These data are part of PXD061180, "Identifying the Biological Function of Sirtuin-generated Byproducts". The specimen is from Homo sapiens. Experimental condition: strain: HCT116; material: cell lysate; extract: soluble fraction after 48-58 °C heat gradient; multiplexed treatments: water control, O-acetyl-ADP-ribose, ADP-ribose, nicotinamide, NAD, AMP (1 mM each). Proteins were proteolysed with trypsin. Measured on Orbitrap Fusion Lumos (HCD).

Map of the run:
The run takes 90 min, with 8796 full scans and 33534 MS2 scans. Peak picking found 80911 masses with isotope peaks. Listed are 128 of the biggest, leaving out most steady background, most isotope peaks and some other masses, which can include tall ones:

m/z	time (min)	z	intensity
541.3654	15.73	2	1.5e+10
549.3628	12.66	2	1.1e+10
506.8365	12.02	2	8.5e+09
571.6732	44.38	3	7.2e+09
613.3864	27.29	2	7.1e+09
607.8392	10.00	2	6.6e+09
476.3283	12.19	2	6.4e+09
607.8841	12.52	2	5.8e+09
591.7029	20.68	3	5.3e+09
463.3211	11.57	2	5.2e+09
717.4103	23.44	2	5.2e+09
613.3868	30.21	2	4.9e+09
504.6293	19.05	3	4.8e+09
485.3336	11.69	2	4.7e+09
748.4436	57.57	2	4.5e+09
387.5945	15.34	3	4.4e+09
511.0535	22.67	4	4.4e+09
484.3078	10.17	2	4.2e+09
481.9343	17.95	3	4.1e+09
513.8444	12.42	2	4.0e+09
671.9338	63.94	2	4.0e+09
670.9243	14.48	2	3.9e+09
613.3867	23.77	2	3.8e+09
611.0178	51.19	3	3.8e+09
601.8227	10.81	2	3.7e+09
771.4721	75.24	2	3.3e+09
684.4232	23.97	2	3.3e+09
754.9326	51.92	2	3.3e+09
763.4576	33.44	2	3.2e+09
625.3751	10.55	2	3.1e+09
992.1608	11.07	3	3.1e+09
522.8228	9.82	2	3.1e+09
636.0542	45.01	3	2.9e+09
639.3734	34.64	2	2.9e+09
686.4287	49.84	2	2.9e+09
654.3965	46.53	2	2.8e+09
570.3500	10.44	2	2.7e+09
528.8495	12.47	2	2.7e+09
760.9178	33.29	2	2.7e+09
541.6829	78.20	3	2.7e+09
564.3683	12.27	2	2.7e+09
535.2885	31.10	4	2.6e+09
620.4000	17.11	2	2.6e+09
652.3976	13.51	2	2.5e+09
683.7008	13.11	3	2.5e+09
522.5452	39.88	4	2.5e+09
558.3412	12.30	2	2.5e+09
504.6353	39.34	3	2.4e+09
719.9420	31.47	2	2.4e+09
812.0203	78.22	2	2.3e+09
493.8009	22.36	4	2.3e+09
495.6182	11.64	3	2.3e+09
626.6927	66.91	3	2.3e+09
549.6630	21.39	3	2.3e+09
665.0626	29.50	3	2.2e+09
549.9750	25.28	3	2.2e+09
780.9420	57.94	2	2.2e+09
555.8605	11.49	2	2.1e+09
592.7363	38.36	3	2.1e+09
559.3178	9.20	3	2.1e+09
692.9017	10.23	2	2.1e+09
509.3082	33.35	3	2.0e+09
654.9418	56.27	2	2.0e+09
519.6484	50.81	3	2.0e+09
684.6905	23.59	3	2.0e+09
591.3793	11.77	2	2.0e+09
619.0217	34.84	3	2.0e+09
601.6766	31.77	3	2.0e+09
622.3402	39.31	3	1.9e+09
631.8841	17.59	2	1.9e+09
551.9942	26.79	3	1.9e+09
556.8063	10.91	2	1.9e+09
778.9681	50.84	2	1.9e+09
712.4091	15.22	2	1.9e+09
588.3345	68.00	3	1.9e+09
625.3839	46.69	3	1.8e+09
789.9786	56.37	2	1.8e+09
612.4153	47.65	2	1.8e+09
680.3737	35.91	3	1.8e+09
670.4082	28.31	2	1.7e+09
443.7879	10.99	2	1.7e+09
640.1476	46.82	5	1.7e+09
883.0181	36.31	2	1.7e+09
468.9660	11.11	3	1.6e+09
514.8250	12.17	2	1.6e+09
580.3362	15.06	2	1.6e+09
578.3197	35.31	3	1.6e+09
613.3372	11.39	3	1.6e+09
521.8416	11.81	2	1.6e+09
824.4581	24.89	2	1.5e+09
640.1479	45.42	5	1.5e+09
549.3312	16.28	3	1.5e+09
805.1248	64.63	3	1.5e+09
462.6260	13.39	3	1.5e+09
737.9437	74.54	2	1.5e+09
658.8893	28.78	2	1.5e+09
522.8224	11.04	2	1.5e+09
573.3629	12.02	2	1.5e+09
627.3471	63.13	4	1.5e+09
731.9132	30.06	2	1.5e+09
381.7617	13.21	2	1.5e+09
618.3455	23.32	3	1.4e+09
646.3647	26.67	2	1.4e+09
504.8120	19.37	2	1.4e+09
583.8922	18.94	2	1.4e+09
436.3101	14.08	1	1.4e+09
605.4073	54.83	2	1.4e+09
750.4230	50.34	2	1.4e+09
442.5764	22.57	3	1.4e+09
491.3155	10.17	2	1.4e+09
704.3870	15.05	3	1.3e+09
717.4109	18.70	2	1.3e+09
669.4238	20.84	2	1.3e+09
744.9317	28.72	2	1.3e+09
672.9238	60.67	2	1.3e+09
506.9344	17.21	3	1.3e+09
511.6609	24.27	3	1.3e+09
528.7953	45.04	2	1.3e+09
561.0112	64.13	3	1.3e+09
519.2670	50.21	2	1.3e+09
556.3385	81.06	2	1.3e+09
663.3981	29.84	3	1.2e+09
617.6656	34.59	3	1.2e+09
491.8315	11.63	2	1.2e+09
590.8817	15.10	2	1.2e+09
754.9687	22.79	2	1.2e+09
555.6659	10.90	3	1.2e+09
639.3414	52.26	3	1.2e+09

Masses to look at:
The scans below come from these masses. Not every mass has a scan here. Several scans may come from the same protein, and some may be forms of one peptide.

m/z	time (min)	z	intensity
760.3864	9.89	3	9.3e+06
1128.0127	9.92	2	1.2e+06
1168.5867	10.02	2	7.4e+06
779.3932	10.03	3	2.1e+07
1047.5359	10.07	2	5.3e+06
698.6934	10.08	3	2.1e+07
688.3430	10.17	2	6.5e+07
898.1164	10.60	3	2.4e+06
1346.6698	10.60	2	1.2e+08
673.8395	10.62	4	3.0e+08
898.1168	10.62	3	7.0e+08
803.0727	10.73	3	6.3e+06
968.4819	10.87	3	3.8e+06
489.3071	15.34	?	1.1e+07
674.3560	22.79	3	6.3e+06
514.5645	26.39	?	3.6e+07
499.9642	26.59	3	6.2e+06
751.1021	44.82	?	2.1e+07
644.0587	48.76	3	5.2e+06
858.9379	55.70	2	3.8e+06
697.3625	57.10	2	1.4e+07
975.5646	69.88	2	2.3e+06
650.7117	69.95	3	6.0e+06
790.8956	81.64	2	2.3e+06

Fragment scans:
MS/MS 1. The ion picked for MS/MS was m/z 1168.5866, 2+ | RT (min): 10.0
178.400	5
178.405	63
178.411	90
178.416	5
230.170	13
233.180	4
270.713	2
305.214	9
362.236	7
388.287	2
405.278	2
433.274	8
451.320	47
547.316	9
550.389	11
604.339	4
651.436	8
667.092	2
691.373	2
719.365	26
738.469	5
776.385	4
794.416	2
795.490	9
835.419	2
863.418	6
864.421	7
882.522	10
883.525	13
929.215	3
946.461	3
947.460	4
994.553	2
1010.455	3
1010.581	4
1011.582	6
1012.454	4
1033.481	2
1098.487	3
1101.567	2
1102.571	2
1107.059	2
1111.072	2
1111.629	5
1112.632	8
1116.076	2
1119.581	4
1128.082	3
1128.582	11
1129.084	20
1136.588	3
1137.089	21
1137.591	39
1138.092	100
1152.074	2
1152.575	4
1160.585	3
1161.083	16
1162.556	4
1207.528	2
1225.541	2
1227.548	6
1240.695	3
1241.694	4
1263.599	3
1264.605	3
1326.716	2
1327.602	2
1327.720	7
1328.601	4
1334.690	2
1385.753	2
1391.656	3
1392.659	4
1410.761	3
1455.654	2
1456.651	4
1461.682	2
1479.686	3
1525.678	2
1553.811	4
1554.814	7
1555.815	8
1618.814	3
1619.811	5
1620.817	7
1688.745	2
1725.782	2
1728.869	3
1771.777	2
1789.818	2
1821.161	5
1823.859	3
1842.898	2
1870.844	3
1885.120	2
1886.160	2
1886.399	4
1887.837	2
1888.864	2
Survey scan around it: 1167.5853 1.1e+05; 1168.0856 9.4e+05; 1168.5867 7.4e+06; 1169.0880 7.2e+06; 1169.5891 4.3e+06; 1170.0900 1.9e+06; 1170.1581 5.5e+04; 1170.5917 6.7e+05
Explained peaks:
451.320 → y1 +K(tmtpro)
550.389 → y2 +V
651.436 → y3 +T
738.469 → y4 +S
795.490 → y5 +G
882.522 → y6 +S
1010.581 → y7 +Q
1111.629 → y8 +T
1326.716 → y10 +SQ
362.236 → b1 +(tmtpro)-G
433.274 → b2 +A
547.316 → b3 +N
604.339 → b4 +G
719.365 → b5 +D
776.385 → b6 +G
863.418 → b7 +S
1010.455 → b8 +M(ox)
1225.541 → b10 +SQ
1553.811 → y13-CH4SO
946.461 → b8-CH4SO
1033.481 → b9-CH4SO
1207.528 → b10-H2O
405.278 → a2
691.373 → a5
835.419 → a7
1136.588 → prec-CH4SO^2+
305.214 → intact tag
Assignment: (tmtpro)-GANGDGSM(ox)SQTQSGSTVK(tmtpro) (prob. 99%)
Source protein: Protease 1 (P15636, Achromobacter lyticus), a common contaminant

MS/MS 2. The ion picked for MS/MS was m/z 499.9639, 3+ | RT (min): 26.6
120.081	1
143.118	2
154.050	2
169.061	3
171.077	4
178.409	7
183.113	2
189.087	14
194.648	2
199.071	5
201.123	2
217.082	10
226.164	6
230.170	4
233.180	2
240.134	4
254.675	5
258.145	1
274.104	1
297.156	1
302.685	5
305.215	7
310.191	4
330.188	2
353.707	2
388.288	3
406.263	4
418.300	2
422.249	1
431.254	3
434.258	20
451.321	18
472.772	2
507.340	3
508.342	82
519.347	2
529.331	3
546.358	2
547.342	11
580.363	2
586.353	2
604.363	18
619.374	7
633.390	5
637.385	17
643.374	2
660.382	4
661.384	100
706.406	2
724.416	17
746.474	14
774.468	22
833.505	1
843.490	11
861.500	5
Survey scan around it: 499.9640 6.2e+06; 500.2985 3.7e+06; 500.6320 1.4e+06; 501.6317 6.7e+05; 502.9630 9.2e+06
Explained peaks:
451.321 → y1 +K(tmtpro)
226.164 → y1^2+
508.342 → y2 +G
254.675 → y2^2+
637.385 → y3 +E
724.416 → y4 +S
434.258 → b1 +(tmtpro)-E
547.342 → b2 +L
604.363 → b3 +G
661.384 → b4 +G
774.468 → b5 +L
861.500 → b6 +S
619.374 → y3-H2O
310.191 → y3-H2O^2+
706.406 → y4-H2O
353.707 → y4-H2O^2+
529.331 → b2-H2O
586.353 → b3-H2O
643.374 → b4-H2O
843.490 → b6-H2O
406.263 → a1
519.347 → a2
633.390 → a4
746.474 → a5
833.505 → a6
183.113 → internal-LS-H2O
189.087 → internal-SE-CO
199.071 → internal-SE-H2O
201.123 → internal-LS
217.082 → internal-SE
240.134 → internal-GLS-H2O
258.145 → internal-GLS
274.104 → internal-SEG
305.215 → intact tag
Assignment: (tmtpro)-ELGGLSEGK(tmtpro) (prob. 99%)
Source protein: Prostaglandin reductase 3 (PTGR3, Q8N4Q0)

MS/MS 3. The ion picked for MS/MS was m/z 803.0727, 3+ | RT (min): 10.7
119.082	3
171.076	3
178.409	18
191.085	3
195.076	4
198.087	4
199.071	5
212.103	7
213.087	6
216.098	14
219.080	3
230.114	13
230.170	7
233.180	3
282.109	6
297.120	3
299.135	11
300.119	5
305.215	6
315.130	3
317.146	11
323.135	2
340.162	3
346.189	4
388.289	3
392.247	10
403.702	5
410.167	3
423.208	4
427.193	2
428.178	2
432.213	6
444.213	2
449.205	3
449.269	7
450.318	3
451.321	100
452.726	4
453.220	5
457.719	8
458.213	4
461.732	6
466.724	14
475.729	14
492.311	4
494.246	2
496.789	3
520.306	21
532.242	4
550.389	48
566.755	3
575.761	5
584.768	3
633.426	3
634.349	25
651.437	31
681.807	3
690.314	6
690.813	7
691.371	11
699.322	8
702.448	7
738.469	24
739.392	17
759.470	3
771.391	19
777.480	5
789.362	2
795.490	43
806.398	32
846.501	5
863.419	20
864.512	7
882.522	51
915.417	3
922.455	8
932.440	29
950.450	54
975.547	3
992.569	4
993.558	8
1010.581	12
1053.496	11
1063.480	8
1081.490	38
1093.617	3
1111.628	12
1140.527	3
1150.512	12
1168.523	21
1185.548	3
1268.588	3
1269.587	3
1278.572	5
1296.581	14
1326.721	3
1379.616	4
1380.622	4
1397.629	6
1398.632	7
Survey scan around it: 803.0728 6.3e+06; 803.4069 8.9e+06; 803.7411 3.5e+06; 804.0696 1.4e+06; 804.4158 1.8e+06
Relative to scan 1, the neutral mass is about 71.04 Da heavier. Recurring here: that scan's y2, y3, y4, y5, y6, y7, y8 and y10. Moved by the same mass: scan 1's b8 to 1081.490 (b9 here), b10 to 1296.581 (b11 here).
Explained peaks:
451.321 → y1 +K(tmtpro)
550.389 → y2 +V
651.437 → y3 +T
738.469 → y4 +S
795.490 → y5 +G
882.522 → y6 +S
1010.581 → y7 +Q
1111.628 → y8 +T
1326.721 → y10 +SQ
392.247 → b1 +(tmtpro)-S
449.269 → b2 +G
520.306 → b3 +A
634.349 → b4 +N
691.371 → b5 +G
806.398 → b6 +D
863.419 → b7 +G
950.450 → b8 +S
1081.490 → b9 +M
1168.523 → b10 +S
1296.581 → b11 +Q
1397.629 → b12 +T
633.426 → y3-H2O
777.480 → y5-H2O
864.512 → y6-H2O
992.569 → y7-H2O
993.558 → y7-NH3
496.789 → y7-H2O^2+
1093.617 → y8-H2O
932.440 → b8-H2O
1063.480 → b9-H2O
1150.512 → b10-H2O
1278.572 → b11-H2O
1379.616 → b12-H2O
492.311 → a3
922.455 → a8
1053.496 → a9
1140.527 → a10
1268.588 → a11
191.085 → internal-SM-CO
198.087 → internal-SQ-H2O
212.103 → internal-QT-H2O
216.098 → internal-SQ
219.080 → internal-SM
230.114 → internal-QT
299.135 → internal-SQT-H2O
317.146 → internal-SQT
305.215 → intact tag
1269.587 → a11 iso1
1380.622 → b12-H2O iso1
1398.632 → b12 iso1
Assignment: (tmtpro)-SGANGDGSMSQTQSGSTVK(tmtpro) (prob. 99%)
Source protein: Protease 1 (P15636, Achromobacter lyticus), a common contaminant

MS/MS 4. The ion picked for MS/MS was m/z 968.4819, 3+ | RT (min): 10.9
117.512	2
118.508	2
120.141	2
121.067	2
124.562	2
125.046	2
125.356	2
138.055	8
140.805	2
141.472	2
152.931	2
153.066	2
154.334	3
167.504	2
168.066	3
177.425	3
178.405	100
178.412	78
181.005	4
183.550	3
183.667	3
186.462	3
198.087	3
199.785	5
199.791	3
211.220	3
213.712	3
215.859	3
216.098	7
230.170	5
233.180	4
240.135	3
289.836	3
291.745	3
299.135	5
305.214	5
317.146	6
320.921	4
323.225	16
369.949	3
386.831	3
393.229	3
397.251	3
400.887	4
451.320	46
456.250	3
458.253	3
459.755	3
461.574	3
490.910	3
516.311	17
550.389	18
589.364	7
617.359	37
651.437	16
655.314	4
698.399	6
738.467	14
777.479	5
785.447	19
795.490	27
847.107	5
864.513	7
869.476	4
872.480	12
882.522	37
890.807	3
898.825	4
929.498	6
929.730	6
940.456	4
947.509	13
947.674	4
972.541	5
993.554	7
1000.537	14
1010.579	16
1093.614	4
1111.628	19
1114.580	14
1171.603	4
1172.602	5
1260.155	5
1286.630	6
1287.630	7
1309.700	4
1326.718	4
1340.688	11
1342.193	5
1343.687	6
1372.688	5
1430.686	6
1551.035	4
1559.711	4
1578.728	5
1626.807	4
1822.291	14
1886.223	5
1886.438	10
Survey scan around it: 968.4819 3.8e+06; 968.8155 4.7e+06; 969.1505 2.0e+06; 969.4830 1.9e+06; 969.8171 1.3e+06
Relative to scan 1, the neutral mass is about 567.27 Da heavier. Recurring here: that scan's y2, y3, y4, y5, y6, y7, y8 and y10. Moved by the same mass: scan 1's b1 to 929.498 (b7 here), b2 to 1000.537 (b8 here), b3 to 1114.580 (b9 here), b4 to 1171.603 (b10 here), b5 to 1286.630 (b11 here).
Explained peaks:
451.320 → y1 +K(tmtpro)
550.389 → y2 +V
651.437 → y3 +T
738.467 → y4 +S
795.490 → y5 +G
882.522 → y6 +S
1010.579 → y7 +Q
1111.628 → y8 +T
1326.718 → y10 +SQ
516.311 → b2 +(tmtpro)-PN
617.359 → b3 +T
785.447 → b5 +PA
872.480 → b6 +S
929.498 → b7 +G
1000.537 → b8 +A
1114.580 → b9 +N
1171.603 → b10 +G
1286.630 → b11 +D
1430.686 → b13 +GS
777.479 → y5-H2O
864.513 → y6-H2O
993.554 → y7-NH3
1093.614 → y8-H2O
1309.700 → y10-NH3
1559.711 → b14-H2O
589.364 → a3
972.541 → a8
198.087 → internal-NT-H2O
216.098 → internal-NT
299.135 → internal-SQT-H2O
317.146 → internal-SQT
305.214 → intact tag
1172.602 → b10 iso1
1287.630 → b11 iso1
Assignment: (tmtpro)-PNTPASGANGDGSM(ox)SQTQSGSTVK(tmtpro) (prob. 99%)
Source protein: Protease 1 (P15636, Achromobacter lyticus), a common contaminant

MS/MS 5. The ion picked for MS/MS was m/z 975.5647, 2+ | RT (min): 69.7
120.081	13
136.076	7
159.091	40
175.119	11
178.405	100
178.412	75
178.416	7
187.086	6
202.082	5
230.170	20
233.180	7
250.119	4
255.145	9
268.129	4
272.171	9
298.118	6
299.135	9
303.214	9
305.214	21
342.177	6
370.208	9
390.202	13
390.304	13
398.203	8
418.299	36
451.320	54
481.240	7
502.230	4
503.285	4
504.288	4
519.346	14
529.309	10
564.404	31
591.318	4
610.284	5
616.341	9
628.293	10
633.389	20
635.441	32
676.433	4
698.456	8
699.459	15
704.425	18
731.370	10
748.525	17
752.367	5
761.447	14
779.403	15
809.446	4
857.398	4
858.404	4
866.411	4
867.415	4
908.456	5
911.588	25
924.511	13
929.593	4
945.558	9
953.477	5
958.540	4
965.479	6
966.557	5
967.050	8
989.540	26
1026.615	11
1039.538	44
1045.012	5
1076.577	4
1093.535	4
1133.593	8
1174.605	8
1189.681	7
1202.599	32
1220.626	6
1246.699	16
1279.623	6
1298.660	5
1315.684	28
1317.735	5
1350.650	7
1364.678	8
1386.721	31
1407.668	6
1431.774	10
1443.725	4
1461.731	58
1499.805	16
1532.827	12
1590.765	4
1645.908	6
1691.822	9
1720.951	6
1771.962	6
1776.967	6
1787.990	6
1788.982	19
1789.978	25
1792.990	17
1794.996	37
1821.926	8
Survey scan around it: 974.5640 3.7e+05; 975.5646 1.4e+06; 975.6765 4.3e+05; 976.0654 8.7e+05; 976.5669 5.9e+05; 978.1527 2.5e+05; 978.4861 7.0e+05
Explained peaks:
451.320 → y1 +K(tmtpro)
564.404 → y2 +L
635.441 → y3 +A
748.525 → y4 +L
911.588 → y5 +Y
1026.615 → y6 +D
1189.681 → y7 +Y
1246.699 → y8 +G
1317.735 → y9 +A
1431.774 → y10 +N
1532.827 → y11 +T
418.299 → b1 +(tmtpro)-L
519.346 → b2 +T
633.389 → b3 +N
704.425 → b4 +A
761.447 → b5 +G
924.511 → b6 +Y
1039.538 → b7 +D
1202.599 → b8 +Y
1315.684 → b9 +L
1386.721 → b10 +A
1499.805 → b11 +L
1298.660 → b9-NH3
390.304 → a1
676.433 → a4
1174.605 → a8
966.557 → prec-H2O^2+
967.050 → prec-NH3^2+
136.076 → Y immonium
305.214 → intact tag
Assignment: (tmtpro)-LTNAGYDYLALK(tmtpro) (prob. 99%)
Source protein: Serine/threonine-protein kinase RIO2 (RIOK2, Q9BVS4)

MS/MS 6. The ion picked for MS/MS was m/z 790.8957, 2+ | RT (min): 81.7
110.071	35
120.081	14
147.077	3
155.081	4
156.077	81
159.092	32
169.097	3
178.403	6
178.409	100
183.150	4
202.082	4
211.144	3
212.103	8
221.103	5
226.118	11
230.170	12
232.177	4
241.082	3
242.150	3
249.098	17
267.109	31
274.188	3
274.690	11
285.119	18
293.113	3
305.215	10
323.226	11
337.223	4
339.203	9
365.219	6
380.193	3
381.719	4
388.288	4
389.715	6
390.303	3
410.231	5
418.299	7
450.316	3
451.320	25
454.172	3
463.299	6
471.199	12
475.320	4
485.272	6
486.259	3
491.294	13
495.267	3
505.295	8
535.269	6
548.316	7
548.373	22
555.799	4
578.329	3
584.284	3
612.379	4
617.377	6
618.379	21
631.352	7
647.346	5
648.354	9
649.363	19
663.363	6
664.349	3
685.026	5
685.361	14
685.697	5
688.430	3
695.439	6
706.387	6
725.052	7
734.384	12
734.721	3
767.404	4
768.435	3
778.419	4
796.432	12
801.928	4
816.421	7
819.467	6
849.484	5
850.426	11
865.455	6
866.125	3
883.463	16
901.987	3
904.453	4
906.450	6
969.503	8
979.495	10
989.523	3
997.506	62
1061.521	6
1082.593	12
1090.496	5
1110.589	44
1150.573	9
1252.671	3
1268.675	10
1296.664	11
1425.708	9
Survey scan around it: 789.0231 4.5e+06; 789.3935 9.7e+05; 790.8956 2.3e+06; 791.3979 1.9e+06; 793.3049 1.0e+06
Explained peaks:
156.077 → y1 +H
285.119 → y2 +E
471.199 → y3 +W
584.284 → y4 +L
1090.496 → y9
491.294 → b1 +(tmtpro)-W
548.316 → b2 +G
649.363 → b3 +T
796.432 → b4 +F
883.463 → b5 +S
997.506 → b6 +N
1110.589 → b7 +L
1296.664 → b8 +W
1425.708 → b9 +E
267.109 → y2-H2O
631.352 → b3-H2O
778.419 → b4-H2O
865.455 → b5-H2O
979.495 → b6-H2O
463.299 → a1
768.435 → a4
1082.593 → a7
1268.675 → a8
202.082 → internal-SN
110.071 → H immonium
120.081 → F immonium
159.092 → W immonium
305.215 → intact tag
Assignment: (tmtpro)-WGTFSNLWEH (prob. 99%)
Source protein: Endothelin-converting enzyme 1 (ECE1, P42892)

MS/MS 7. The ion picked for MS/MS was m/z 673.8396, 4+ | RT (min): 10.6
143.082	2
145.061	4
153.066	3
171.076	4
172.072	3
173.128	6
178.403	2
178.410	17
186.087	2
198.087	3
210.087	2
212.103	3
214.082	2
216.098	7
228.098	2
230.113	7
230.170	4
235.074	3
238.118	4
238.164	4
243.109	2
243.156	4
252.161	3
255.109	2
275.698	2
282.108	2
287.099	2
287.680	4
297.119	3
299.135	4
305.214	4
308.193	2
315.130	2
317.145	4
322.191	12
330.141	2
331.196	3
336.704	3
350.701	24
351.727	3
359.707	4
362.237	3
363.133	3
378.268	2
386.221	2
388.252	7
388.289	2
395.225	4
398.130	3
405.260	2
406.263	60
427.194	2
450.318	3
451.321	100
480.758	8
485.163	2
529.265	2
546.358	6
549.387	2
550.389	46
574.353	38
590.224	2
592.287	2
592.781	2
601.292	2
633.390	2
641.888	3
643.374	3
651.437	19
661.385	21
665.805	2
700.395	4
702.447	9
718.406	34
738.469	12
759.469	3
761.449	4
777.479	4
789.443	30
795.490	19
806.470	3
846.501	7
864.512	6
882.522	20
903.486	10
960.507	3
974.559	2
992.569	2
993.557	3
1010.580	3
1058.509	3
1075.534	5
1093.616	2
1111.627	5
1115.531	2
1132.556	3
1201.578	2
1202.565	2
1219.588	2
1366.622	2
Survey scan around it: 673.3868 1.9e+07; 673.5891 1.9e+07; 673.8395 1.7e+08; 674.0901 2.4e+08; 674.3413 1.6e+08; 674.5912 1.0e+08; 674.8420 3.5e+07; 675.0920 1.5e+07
Compared with scan 4, this peptide measures about 211.09 Da lighter. Shared peaks include scan 4's y1, y2, y3, y4, y5, y6, y7 and y8. Shifted by that mass: that scan's b3 to 406.263 (b1 here), b5 to 574.353 (b3 here), b6 to 661.385 (b4 here), b7 to 718.406 (b5 here), b8 to 789.443 (b6 here).
Explained peaks:
451.321 → y1 +K(tmtpro)
550.389 → y2 +V
275.698 → y2^2+
651.437 → y3 +T
738.469 → y4 +S
795.490 → y5 +G
882.522 → y6 +S
1010.580 → y7 +Q
1111.627 → y8 +T
406.263 → b1 +(tmtpro)-T
574.353 → b3 +PA
661.385 → b4 +S
718.406 → b5 +G
789.443 → b6 +A
903.486 → b7 +N
960.507 → b8 +G
1075.534 → b9 +D
1132.556 → b10 +G
1219.588 → b11 +S
1366.622 → b12 +M(ox)
777.479 → y5-H2O
864.512 → y6-H2O
992.569 → y7-H2O
993.557 → y7-NH3
1093.616 → y8-H2O
643.374 → b4-H2O
700.395 → b5-H2O
1058.509 → b9-NH3
1115.531 → b10-NH3
1201.578 → b11-H2O
1202.565 → b11-NH3
378.268 → a1
546.358 → a3
633.390 → a4
761.449 → a6
145.061 → internal-SG
172.072 → internal-NG
186.087 → internal-AN
198.087 → internal-SQ-H2O
212.103 → internal-QT-H2O
216.098 → internal-SQ
230.113 → internal-QT
235.074 → internal-SM(ox)
243.109 → internal-GAN
287.099 → internal-NGD
299.135 → internal-SQT-H2O
317.145 → internal-SQT
330.141 → internal-SGAN
363.133 → internal-M(ox)SQ
305.214 → intact tag
Assignment: (tmtpro)-TPASGANGDGSM(ox)SQTQSGSTVK(tmtpro) (prob. 99%)
Source protein: Protease 1 (P15636, Achromobacter lyticus), a common contaminant

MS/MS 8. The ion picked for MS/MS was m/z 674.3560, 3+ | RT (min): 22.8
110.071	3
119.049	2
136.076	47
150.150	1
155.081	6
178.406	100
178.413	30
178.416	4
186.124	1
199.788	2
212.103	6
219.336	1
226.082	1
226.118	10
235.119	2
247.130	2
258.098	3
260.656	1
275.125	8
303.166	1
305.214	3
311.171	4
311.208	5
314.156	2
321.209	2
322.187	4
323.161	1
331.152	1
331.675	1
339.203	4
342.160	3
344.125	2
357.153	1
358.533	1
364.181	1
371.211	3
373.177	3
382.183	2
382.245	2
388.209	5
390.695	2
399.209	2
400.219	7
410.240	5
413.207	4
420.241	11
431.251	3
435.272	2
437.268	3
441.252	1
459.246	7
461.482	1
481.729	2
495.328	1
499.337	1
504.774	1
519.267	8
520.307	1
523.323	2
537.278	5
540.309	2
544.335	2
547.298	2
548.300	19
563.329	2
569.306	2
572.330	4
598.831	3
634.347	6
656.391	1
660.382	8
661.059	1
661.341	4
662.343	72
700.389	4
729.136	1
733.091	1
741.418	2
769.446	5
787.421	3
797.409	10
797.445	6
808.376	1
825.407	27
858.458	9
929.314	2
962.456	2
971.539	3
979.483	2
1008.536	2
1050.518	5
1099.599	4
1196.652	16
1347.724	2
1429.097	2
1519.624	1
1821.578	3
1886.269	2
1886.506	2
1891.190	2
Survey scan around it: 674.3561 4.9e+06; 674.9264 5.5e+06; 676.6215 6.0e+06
Explained peaks:
303.166 → y3 +NVA
400.219 → y4 +P
537.278 → y5 +H
787.421 → y7 +IH
858.458 → y8 +A
971.539 → y9 +I
1099.599 → y11 +GA
1196.652 → y12 +P
598.831 → y12^2+
420.241 → b1 +(tmtpro)-D
548.300 → b2 +Q
662.343 → b3 +N
825.407 → b4 +Y
979.483 → b6 +PG
1050.518 → b7 +A
1347.724 → b10 +IAI
808.376 → b4-NH3
962.456 → b6-NH3
520.307 → a2
634.347 → a3
797.409 → a4
155.081 → internal-PG
212.103 → internal-PN
226.118 → internal-PGA
235.119 → internal-HP
247.130 → internal-HH-CO
275.125 → internal-HH
311.171 → internal-PNV
322.187 → internal-AIH
339.203 → internal-PGAI
388.209 → internal-IHH
410.240 → internal-PGAIA
435.272 → internal-IAIH
459.246 → internal-AIHH
523.323 → internal-PGAIAI
110.071 → H immonium
136.076 → Y immonium
305.214 → intact tag
Assignment: (tmtpro)-DQNYPGAIAIHHPNVA (prob. 99%)
Source protein: Protease 1 (P15636, Achromobacter lyticus), a common contaminant

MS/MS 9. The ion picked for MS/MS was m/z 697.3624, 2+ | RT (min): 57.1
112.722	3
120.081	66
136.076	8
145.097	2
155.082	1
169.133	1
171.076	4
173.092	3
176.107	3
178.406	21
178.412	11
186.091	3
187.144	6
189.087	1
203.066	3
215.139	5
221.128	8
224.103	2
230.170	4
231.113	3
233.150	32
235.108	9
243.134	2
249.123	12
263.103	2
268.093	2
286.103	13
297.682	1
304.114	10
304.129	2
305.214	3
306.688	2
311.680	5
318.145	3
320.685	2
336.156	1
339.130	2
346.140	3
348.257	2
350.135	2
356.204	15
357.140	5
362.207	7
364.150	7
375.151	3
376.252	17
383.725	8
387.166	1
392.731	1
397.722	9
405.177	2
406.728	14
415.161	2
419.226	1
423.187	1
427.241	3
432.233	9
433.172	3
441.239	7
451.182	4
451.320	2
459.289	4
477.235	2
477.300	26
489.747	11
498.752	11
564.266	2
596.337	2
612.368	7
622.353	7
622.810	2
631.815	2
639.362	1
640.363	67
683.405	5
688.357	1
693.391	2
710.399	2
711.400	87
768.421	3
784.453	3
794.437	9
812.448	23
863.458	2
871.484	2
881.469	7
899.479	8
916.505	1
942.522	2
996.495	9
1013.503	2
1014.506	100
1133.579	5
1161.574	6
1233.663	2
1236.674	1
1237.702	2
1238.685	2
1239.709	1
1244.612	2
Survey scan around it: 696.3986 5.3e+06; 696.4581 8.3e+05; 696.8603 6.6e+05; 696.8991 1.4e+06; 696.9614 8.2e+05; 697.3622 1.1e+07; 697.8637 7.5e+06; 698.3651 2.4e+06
Explained peaks:
233.150 → y2 +TL
376.252 → b1 +(tmtpro)-A
477.300 → b2 +T
640.363 → b3 +Y
711.400 → b4 +A
812.448 → b5 +T
899.479 → b6 +S
1014.506 → b7 +D
1161.574 → b8 +F
215.139 → y2-H2O
362.207 → y3-H2O
477.235 → y4-H2O
564.266 → y5-H2O
459.289 → b2-H2O
622.353 → b3-H2O
693.391 → b4-H2O
794.437 → b5-H2O
881.469 → b6-H2O
996.495 → b7-H2O
1244.612 → b9-H2O
348.257 → a1
612.368 → a3
683.405 → a4
784.453 → a5
871.484 → a6
1133.579 → a8
688.357 → prec-H2O^2+
145.097 → internal-AT-CO
155.082 → internal-AT-H2O
171.076 → internal-TS-H2O
173.092 → internal-AT
189.087 → internal-TS
203.066 → internal-SD
221.128 → internal-FT-CO
231.113 → internal-FT-H2O
235.108 → internal-YA
249.123 → internal-FT
263.103 → internal-DF
286.103 → internal-TSD-H2O
304.114 → internal-TSD
318.145 → internal-TYA-H2O
336.156 → internal-TYA
346.140 → internal-DFT-H2O
350.135 → internal-SDF
364.150 → internal-DFT
375.151 → internal-ATSD
423.187 → internal-YATS
451.182 → internal-TSDF
120.081 → F immonium
136.076 → Y immonium
305.214 → intact tag
Assignment: (tmtpro)-ATYATSDFTL (prob. 99%)
Source protein: Protease 1 (P15636, Achromobacter lyticus), a common contaminant

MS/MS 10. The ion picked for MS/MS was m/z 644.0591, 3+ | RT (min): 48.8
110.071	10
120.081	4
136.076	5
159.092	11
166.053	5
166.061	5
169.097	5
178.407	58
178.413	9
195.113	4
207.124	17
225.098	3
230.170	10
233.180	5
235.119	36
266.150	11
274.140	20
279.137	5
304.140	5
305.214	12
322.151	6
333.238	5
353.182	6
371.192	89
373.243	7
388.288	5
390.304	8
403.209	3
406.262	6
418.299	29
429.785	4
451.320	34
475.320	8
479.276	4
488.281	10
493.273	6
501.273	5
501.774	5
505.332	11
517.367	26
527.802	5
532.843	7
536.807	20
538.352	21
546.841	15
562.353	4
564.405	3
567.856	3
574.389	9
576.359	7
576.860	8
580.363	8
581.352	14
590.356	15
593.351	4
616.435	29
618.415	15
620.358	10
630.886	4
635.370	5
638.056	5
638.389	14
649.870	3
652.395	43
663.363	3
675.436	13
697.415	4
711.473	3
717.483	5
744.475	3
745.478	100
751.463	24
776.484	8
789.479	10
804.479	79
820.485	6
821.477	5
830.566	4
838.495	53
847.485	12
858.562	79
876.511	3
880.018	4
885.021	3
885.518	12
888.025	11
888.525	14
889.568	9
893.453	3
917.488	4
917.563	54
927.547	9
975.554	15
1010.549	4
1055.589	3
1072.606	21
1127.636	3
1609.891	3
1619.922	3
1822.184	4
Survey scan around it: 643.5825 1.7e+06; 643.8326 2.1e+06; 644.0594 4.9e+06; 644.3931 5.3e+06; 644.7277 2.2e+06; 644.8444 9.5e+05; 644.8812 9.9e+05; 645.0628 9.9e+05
Explained peaks:
451.320 → y1 +K(tmtpro)
538.352 → y2 +S
652.395 → y3 +N
751.463 → y4 +V
838.495 → y5 +S
975.554 → y6 +H
488.281 → y6^2+
1072.606 → y7 +P
536.807 → y7^2+
593.351 → y8^2+ +L
418.299 → b1 +(tmtpro)-I
517.367 → b2 +V
616.435 → b3 +V
745.478 → b4 +E
858.562 → b5 +L
546.841 → b7^2+ +PH
590.356 → b8^2+ +S
635.370 → y3-NH3
820.485 → y5-H2O
821.477 → y5-NH3
479.276 → y6-H2O^2+
1055.589 → y7-NH3
527.802 → y7-H2O^2+
581.352 → b8-H2O^2+
630.886 → b9-H2O^2+
390.304 → a1
717.483 → a4
830.566 → a5
638.056 → prec-H2O^3+
638.389 → prec-NH3^3+
207.124 → internal-PH-CO
225.098 → internal-HS
235.119 → internal-PH
304.140 → internal-PHS-H2O
322.151 → internal-PHS
110.071 → H immonium
305.214 → intact tag
Assignment: (tmtpro)-IVVELPHSVNSK(tmtpro) (prob. 99%)
Source protein: Prostaglandin reductase 3 (PTGR3, Q8N4Q0)

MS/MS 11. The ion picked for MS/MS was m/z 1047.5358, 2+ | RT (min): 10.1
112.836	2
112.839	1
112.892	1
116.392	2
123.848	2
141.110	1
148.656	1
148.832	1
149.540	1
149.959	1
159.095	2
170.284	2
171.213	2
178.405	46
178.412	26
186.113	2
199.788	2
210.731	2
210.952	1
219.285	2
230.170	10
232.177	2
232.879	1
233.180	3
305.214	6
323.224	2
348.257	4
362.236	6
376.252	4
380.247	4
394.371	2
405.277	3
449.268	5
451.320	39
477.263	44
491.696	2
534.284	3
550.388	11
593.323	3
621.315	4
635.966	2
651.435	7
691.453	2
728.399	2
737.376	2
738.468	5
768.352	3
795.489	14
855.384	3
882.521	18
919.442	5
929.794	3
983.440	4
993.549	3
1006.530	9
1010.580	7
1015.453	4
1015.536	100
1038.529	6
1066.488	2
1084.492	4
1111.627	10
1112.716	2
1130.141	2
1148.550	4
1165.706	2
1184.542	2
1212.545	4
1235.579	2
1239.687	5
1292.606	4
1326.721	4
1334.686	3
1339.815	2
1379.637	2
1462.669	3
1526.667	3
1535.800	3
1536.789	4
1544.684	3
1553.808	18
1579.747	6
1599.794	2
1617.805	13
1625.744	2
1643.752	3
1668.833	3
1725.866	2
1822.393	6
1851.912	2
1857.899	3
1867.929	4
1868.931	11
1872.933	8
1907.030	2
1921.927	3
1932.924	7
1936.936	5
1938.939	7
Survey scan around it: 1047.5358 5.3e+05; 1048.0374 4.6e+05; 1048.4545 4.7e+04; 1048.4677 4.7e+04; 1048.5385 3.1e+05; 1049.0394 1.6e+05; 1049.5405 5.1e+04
Compared with scan 1, this peptide measures about 242.10 Da lighter. Recurring here: that scan's y2, y3, y4, y5, y6, y7, y8 and y10. Moved by the same mass: that scan's b5 to 477.263 (b2 here), b6 to 534.284 (b3 here), b7 to 621.315 (b4 here), b8 to 768.352 (b5 here), b10 to 983.440 (b7 here).
Explained peaks:
451.320 → y1 +K(tmtpro)
550.388 → y2 +V
651.435 → y3 +T
738.468 → y4 +S
795.489 → y5 +G
882.521 → y6 +S
1010.580 → y7 +Q
1111.627 → y8 +T
1239.687 → y9 +Q
1326.721 → y10 +S
737.376 → y11^2+ +M(ox)
1617.805 → y13 +GS
362.236 → b1 +(tmtpro)-G
477.263 → b2 +D
534.284 → b3 +G
621.315 → b4 +S
768.352 → b5 +M(ox)
855.384 → b6 +S
983.440 → b7 +Q
1084.492 → b8 +T
1212.545 → b9 +Q
1544.684 → b13
1643.752 → b14 +V
993.549 → y7-NH3
1553.808 → y13-CH4SO
1599.794 → y13-H2O
1668.833 → y14-CH4SO
919.442 → b7-CH4SO
1066.488 → b8-H2O
1148.550 → b9-CH4SO
1235.579 → b10-CH4SO
1292.606 → b11-CH4SO
1379.637 → b12-CH4SO
1526.667 → b13-H2O
1579.747 → b14-CH4SO
1625.744 → b14-H2O
449.268 → a2
593.323 → a4
1015.536 → prec-CH4SO^2+
1038.529 → prec-H2O^2+
305.214 → intact tag
Assignment: (tmtpro)-GDGSM(ox)SQTQSGSTVK(tmtpro) (prob. 99%)
Source protein: Protease 1 (P15636, Achromobacter lyticus), a common contaminant

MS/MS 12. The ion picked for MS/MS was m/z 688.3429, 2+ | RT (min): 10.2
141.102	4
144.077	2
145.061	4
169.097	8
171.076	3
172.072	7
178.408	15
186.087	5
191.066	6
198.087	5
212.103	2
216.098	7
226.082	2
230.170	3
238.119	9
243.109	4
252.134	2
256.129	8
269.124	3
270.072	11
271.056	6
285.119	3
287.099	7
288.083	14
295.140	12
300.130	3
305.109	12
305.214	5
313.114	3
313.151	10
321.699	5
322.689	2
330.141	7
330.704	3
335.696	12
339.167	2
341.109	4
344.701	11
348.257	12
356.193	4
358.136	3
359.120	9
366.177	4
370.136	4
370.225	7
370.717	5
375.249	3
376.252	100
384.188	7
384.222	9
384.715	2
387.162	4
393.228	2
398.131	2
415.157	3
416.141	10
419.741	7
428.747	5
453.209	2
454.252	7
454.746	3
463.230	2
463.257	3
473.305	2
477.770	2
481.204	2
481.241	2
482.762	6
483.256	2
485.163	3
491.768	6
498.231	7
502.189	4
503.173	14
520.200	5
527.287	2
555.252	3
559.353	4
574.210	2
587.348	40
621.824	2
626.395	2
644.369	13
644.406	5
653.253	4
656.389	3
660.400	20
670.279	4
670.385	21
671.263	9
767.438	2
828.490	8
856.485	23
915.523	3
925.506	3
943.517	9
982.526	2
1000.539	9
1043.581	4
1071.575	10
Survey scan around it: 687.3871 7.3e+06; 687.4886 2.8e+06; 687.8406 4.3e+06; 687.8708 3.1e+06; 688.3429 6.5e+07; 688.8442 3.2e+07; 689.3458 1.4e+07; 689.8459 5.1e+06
Explained peaks:
191.066 → y2 +GD
305.109 → y3 +N
520.200 → y6 +SGA
376.252 → b1 +(tmtpro)-A
473.305 → b2 +P
587.348 → b3 +N
856.485 → b6 +TPA
943.517 → b7 +S
1000.539 → b8 +G
1071.575 → b9 +A
287.099 → y3-H2O
288.083 → y3-NH3
358.136 → y4-H2O
359.120 → y4-NH3
415.157 → y5-H2O
416.141 → y5-NH3
502.189 → y6-H2O
503.173 → y6-NH3
574.210 → y7-NH3
670.279 → y8-H2O
671.263 → y8-NH3
670.385 → b4-H2O
767.438 → b5-H2O
925.506 → b7-H2O
982.526 → b8-H2O
348.257 → a1
559.353 → a3
828.490 → a6
915.523 → a7
1043.581 → a9
141.102 → internal-PA-CO
144.077 → internal-NG-CO
145.061 → internal-SG
169.097 → internal-PA
172.072 → internal-NG
186.087 → internal-AN
198.087 → internal-NT-H2O
212.103 → internal-PN
216.098 → internal-NT
238.119 → internal-PAS-H2O
243.109 → internal-GAN
256.129 → internal-PAS
295.140 → internal-PNT-H2O
300.130 → internal-GANG
313.151 → internal-PNT
330.141 → internal-SGAN
384.188 → internal-NTPA
481.241 → internal-PNTPA
498.231 → internal-PASGAN
305.214 → intact tag
Assignment: (tmtpro)-APNTPASGANGD (prob. 99%)
Source protein: Protease 1 (P15636, Achromobacter lyticus), a common contaminant

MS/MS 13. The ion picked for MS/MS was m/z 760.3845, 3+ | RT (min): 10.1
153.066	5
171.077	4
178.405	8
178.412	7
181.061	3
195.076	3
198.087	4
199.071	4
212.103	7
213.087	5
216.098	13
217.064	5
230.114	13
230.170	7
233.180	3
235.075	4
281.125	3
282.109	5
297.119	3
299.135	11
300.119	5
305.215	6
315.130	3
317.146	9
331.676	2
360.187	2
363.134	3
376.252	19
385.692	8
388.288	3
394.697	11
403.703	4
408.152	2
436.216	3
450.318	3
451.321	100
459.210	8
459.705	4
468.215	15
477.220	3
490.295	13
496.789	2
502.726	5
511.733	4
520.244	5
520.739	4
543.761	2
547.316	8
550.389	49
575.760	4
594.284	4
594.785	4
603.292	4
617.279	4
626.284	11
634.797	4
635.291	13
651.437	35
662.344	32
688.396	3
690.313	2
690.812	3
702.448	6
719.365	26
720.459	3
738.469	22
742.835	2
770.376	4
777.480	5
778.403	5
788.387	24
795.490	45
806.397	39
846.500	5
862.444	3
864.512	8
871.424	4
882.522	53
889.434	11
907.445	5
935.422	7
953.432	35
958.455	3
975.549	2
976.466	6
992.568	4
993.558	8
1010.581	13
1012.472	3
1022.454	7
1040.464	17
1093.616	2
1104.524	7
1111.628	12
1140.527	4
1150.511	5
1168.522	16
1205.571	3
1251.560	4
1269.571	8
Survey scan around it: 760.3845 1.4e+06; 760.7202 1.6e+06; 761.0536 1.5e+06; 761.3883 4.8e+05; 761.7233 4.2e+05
Against scan 1, this peptide measures about 57.03 Da lighter. Recurring here: that scan's y1, y2, y3, y4, y5, y6, y7 and y8. Moved by the same mass: that scan's b2 to 376.252 (b1 here), b3 to 490.295 (b2 here), b4 to 547.316 (b3 here), b5 to 662.344 (b4 here), b6 to 719.365 (b5 here).
Explained peaks:
451.321 → y1 +K(tmtpro)
550.389 → y2 +V
651.437 → y3 +T
738.469 → y4 +S
795.490 → y5 +G
882.522 → y6 +S
1010.581 → y7 +Q
1111.628 → y8 +T
376.252 → b1 +(tmtpro)-A
490.295 → b2 +N
547.316 → b3 +G
662.344 → b4 +D
719.365 → b5 +G
806.397 → b6 +S
953.432 → b7 +M(ox)
1040.464 → b8 +S
1168.522 → b9 +Q
1269.571 → b10 +T
720.459 → y4-H2O
777.480 → y5-H2O
864.512 → y6-H2O
992.568 → y7-H2O
993.558 → y7-NH3
496.789 → y7-H2O^2+
1093.616 → y8-H2O
788.387 → b6-H2O
889.434 → b7-CH4SO
935.422 → b7-H2O
976.466 → b8-CH4SO
1022.454 → b8-H2O
1104.524 → b9-CH4SO
1150.511 → b9-H2O
1205.571 → b10-CH4SO
1251.560 → b10-H2O
778.403 → a6
1012.472 → a8
1140.527 → a9
198.087 → internal-SQ-H2O
212.103 → internal-QT-H2O
216.098 → internal-SQ
217.064 → internal-SM(ox)-H2O
230.114 → internal-QT
235.075 → internal-SM(ox)
299.135 → internal-SQT-H2O
317.146 → internal-SQT
363.134 → internal-M(ox)SQ
305.215 → intact tag
Assignment: (tmtpro)-ANGDGSM(ox)SQTQSGSTVK(tmtpro) (prob. 99%)
Source protein: Protease 1 (P15636, Achromobacter lyticus), a common contaminant

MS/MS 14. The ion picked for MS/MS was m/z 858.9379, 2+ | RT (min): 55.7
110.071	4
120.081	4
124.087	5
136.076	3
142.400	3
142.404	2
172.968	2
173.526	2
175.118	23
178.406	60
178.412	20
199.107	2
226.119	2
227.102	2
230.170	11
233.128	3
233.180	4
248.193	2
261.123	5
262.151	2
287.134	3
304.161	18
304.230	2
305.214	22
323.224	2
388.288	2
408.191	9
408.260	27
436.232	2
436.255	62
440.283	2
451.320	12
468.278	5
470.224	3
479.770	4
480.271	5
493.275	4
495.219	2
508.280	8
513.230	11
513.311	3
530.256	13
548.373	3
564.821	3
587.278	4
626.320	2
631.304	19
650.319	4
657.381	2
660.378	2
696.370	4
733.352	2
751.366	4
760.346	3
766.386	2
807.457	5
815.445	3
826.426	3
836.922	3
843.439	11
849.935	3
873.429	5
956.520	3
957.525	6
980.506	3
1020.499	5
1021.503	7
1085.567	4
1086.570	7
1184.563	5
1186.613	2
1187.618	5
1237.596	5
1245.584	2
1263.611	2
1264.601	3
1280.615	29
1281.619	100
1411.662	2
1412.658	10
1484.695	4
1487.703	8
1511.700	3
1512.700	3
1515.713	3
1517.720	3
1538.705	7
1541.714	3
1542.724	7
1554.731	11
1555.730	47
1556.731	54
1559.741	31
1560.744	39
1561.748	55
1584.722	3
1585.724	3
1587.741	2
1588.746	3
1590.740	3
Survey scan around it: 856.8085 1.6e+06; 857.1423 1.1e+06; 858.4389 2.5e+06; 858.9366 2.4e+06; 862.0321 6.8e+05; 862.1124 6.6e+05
Explained peaks:
175.118 → y1 +R
304.161 → y2 +E
530.256 → y4 +PE
631.304 → y5 +T
760.346 → y6 +E
873.429 → y7 +I
1020.499 → y8 +F
1280.615 → y10 +PY
436.255 → b1 +(tmtpro)-M
696.370 → b3 +PY
843.439 → b4 +F
956.520 → b5 +I
1085.567 → b6 +E
1186.613 → b7 +T
287.134 → y2-NH3
513.230 → y4-NH3
408.260 → a1
815.445 → a4
408.191 → internal-PYF
650.319 → internal-PYFIE
751.366 → internal-PYFIET
120.081 → F immonium
136.076 → Y immonium
305.214 → intact tag
957.525 → b5 iso1
1021.503 → y8 iso1
1086.570 → b6 iso1
1187.618 → b7 iso1
1281.619 → y10 iso1
Assignment: (tmtpro)-MPYFIETPEER via the M+1 peak (prob. 99%)
Source protein: DNA-directed RNA polymerase III subunit RPC7 (POLR3G, O15318)

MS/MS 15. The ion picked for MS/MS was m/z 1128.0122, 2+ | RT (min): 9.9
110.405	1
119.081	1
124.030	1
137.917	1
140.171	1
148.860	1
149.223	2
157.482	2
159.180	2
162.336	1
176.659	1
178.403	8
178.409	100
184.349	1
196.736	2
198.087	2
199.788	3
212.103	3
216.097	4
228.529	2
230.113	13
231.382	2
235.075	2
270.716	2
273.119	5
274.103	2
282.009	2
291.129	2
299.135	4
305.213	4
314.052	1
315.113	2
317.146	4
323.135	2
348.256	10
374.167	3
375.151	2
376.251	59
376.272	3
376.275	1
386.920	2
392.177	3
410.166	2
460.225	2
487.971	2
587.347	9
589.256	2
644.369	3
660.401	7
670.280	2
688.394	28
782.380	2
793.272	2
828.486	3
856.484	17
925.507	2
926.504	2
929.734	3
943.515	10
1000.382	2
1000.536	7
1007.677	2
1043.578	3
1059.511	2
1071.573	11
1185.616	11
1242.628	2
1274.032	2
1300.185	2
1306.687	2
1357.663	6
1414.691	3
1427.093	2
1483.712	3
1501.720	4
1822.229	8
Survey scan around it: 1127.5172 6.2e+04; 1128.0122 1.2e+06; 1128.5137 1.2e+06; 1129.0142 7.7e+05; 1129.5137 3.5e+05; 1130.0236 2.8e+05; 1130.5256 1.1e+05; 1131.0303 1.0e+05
Against scan 12, the neutral mass is about 879.34 Da heavier. Shared peaks include that scan's b1, b3, b6, b7, b8 and b9.
Explained peaks:
291.129 → y3 +QSG
392.177 → y4 +T
376.251 → b1 +(tmtpro)-A
587.347 → b3 +PN
688.394 → b4 +T
856.484 → b6 +PA
943.515 → b7 +S
1000.536 → b8 +G
1071.573 → b9 +A
1185.616 → b10 +N
1242.628 → b11 +G
1357.663 → b12 +D
1414.691 → b13 +G
1501.720 → b14 +S
273.119 → y3-H2O
274.103 → y3-NH3
374.167 → y4-H2O
375.151 → y4-NH3
589.256 → y6-H2O
925.507 → b7-H2O
1483.712 → b14-H2O
348.256 → a1
660.401 → a4
828.486 → a6
1043.578 → a9
198.087 → internal-NT-H2O
212.103 → internal-PN
216.097 → internal-NT
230.113 → internal-QT
235.075 → internal-SM(ox)
299.135 → internal-SQT-H2O
317.146 → internal-SQT
305.213 → intact tag
926.504 → b7-H2O iso1
Assignment: (tmtpro)-APNTPASGANGDGSM(ox)SQTQSG (prob. 99%)
Source protein: Protease 1 (P15636, Achromobacter lyticus), a common contaminant

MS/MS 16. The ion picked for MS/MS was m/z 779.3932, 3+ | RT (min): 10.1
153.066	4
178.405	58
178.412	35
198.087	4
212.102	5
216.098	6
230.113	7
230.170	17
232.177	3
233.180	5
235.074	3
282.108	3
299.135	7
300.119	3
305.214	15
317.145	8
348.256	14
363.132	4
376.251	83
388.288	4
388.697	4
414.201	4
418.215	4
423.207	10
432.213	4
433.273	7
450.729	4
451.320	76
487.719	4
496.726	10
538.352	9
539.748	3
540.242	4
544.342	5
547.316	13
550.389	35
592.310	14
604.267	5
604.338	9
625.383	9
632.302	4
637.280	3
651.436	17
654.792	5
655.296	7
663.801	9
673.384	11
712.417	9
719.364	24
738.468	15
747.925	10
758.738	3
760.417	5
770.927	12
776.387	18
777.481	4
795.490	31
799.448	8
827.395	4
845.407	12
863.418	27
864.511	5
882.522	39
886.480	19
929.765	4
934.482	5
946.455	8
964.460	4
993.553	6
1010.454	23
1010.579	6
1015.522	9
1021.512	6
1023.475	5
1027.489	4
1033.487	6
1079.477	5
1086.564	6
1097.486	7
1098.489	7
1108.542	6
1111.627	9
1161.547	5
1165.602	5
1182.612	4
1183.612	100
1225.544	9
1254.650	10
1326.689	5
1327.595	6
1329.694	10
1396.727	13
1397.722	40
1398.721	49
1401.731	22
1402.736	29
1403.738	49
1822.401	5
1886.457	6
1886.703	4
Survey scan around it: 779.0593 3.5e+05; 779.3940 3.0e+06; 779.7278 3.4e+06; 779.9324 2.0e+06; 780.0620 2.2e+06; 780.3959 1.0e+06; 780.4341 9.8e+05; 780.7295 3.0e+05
Same neutral mass as scan 1, in a different charge state and at about the same time. Shared peaks include that scan's y1, y2, y3, y4, y5, y6, y7 and y8.
Explained peaks:
451.320 → y1 +K(tmtpro)
550.389 → y2 +V
651.436 → y3 +T
738.468 → y4 +S
795.490 → y5 +G
882.522 → y6 +S
1010.579 → y7 +Q
1111.627 → y8 +T
433.273 → b2 +(tmtpro)-GA
547.316 → b3 +N
604.338 → b4 +G
719.364 → b5 +D
776.387 → b6 +G
863.418 → b7 +S
1010.454 → b8 +M(ox)
1097.486 → b9 +S
1225.544 → b10 +Q
777.481 → y5-H2O
864.511 → y6-H2O
993.553 → y7-NH3
845.407 → b7-H2O
946.455 → b8-CH4SO
1033.487 → b9-CH4SO
1079.477 → b9-H2O
1161.547 → b10-CH4SO
299.135 → internal-SQT-H2O
317.145 → internal-SQT
363.132 → internal-M(ox)SQ
305.214 → intact tag
1098.489 → b9 iso1
Assignment: (tmtpro)-GANGDGSM(ox)SQTQSGSTVK(tmtpro) (prob. 98%)
Source protein: Protease 1 (P15636, Achromobacter lyticus), a common contaminant

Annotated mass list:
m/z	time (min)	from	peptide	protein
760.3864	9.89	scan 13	(tmtpro)-ANGDGSM(ox)SQTQSGSTVK(tmtpro)	Protease 1 (P15636) of Achromobacter lyticus, a contaminant
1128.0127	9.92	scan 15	(tmtpro)-APNTPASGANGDGSM(ox)SQTQSG	Protease 1 (P15636) of Achromobacter lyticus, a contaminant
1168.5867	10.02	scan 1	(tmtpro)-GANGDGSM(ox)SQTQSGSTVK(tmtpro)	Protease 1 (P15636) of Achromobacter lyticus, a contaminant
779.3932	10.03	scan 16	(tmtpro)-GANGDGSM(ox)SQTQSGSTVK(tmtpro)	Protease 1 (P15636) of Achromobacter lyticus, a contaminant
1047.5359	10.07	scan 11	(tmtpro)-GDGSM(ox)SQTQSGSTVK(tmtpro)	Protease 1 (P15636) of Achromobacter lyticus, a contaminant
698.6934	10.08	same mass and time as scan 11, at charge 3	(tmtpro)-GDGSM(ox)SQTQSGSTVK(tmtpro)	Protease 1 (P15636) of Achromobacter lyticus, a contaminant
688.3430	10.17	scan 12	(tmtpro)-APNTPASGANGD	Protease 1 (P15636) of Achromobacter lyticus, a contaminant
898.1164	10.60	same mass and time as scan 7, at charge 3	(tmtpro)-TPASGANGDGSM(ox)SQTQSGSTVK(tmtpro)	Protease 1 (P15636) of Achromobacter lyticus, a contaminant
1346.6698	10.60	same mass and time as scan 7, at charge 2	(tmtpro)-TPASGANGDGSM(ox)SQTQSGSTVK(tmtpro)	Protease 1 (P15636) of Achromobacter lyticus, a contaminant
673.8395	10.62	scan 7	(tmtpro)-TPASGANGDGSM(ox)SQTQSGSTVK(tmtpro)	Protease 1 (P15636) of Achromobacter lyticus, a contaminant
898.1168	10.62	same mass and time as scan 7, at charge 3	(tmtpro)-TPASGANGDGSM(ox)SQTQSGSTVK(tmtpro)	Protease 1 (P15636) of Achromobacter lyticus, a contaminant
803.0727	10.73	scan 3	(tmtpro)-SGANGDGSMSQTQSGSTVK(tmtpro)	Protease 1 (P15636) of Achromobacter lyticus, a contaminant
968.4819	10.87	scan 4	(tmtpro)-PNTPASGANGDGSM(ox)SQTQSGSTVK(tmtpro)	Protease 1 (P15636) of Achromobacter lyticus, a contaminant
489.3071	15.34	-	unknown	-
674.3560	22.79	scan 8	(tmtpro)-DQNYPGAIAIHHPNVA	Protease 1 (P15636) of Achromobacter lyticus, a contaminant
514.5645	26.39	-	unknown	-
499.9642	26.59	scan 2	(tmtpro)-ELGGLSEGK(tmtpro)	PTGR3
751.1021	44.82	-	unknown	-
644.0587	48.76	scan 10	(tmtpro)-IVVELPHSVNSK(tmtpro)	PTGR3
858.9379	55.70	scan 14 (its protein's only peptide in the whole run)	(tmtpro)-MPYFIETPEER via the M+1 peak	POLR3G (rests on one peptide)
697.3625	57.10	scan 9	(tmtpro)-ATYATSDFTL	Protease 1 (P15636) of Achromobacter lyticus, a contaminant
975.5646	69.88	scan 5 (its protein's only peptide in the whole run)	(tmtpro)-LTNAGYDYLALK(tmtpro)	RIOK2 (rests on one peptide)
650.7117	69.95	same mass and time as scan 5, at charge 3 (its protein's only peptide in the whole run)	(tmtpro)-LTNAGYDYLALK(tmtpro)	RIOK2 (rests on one peptide)
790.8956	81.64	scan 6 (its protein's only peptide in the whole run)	(tmtpro)-WGTFSNLWEH	ECE1 (rests on one peptide)

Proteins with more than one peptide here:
- Scans 1, 3, 4, 7, 8, 9, 11, 12, 13, 15 and 16: 10 peptides of Protease 1 (P15636, Achromobacter lyticus), a common contaminant. These scans cover residues 287-321 and 343-358 of its 653 residues.
- Scans 2 and 10: 2 peptides of Prostaglandin reductase 3 (PTGR3, Q8N4Q0). These scans cover residues 166-174 and 365-376 of its 377 residues.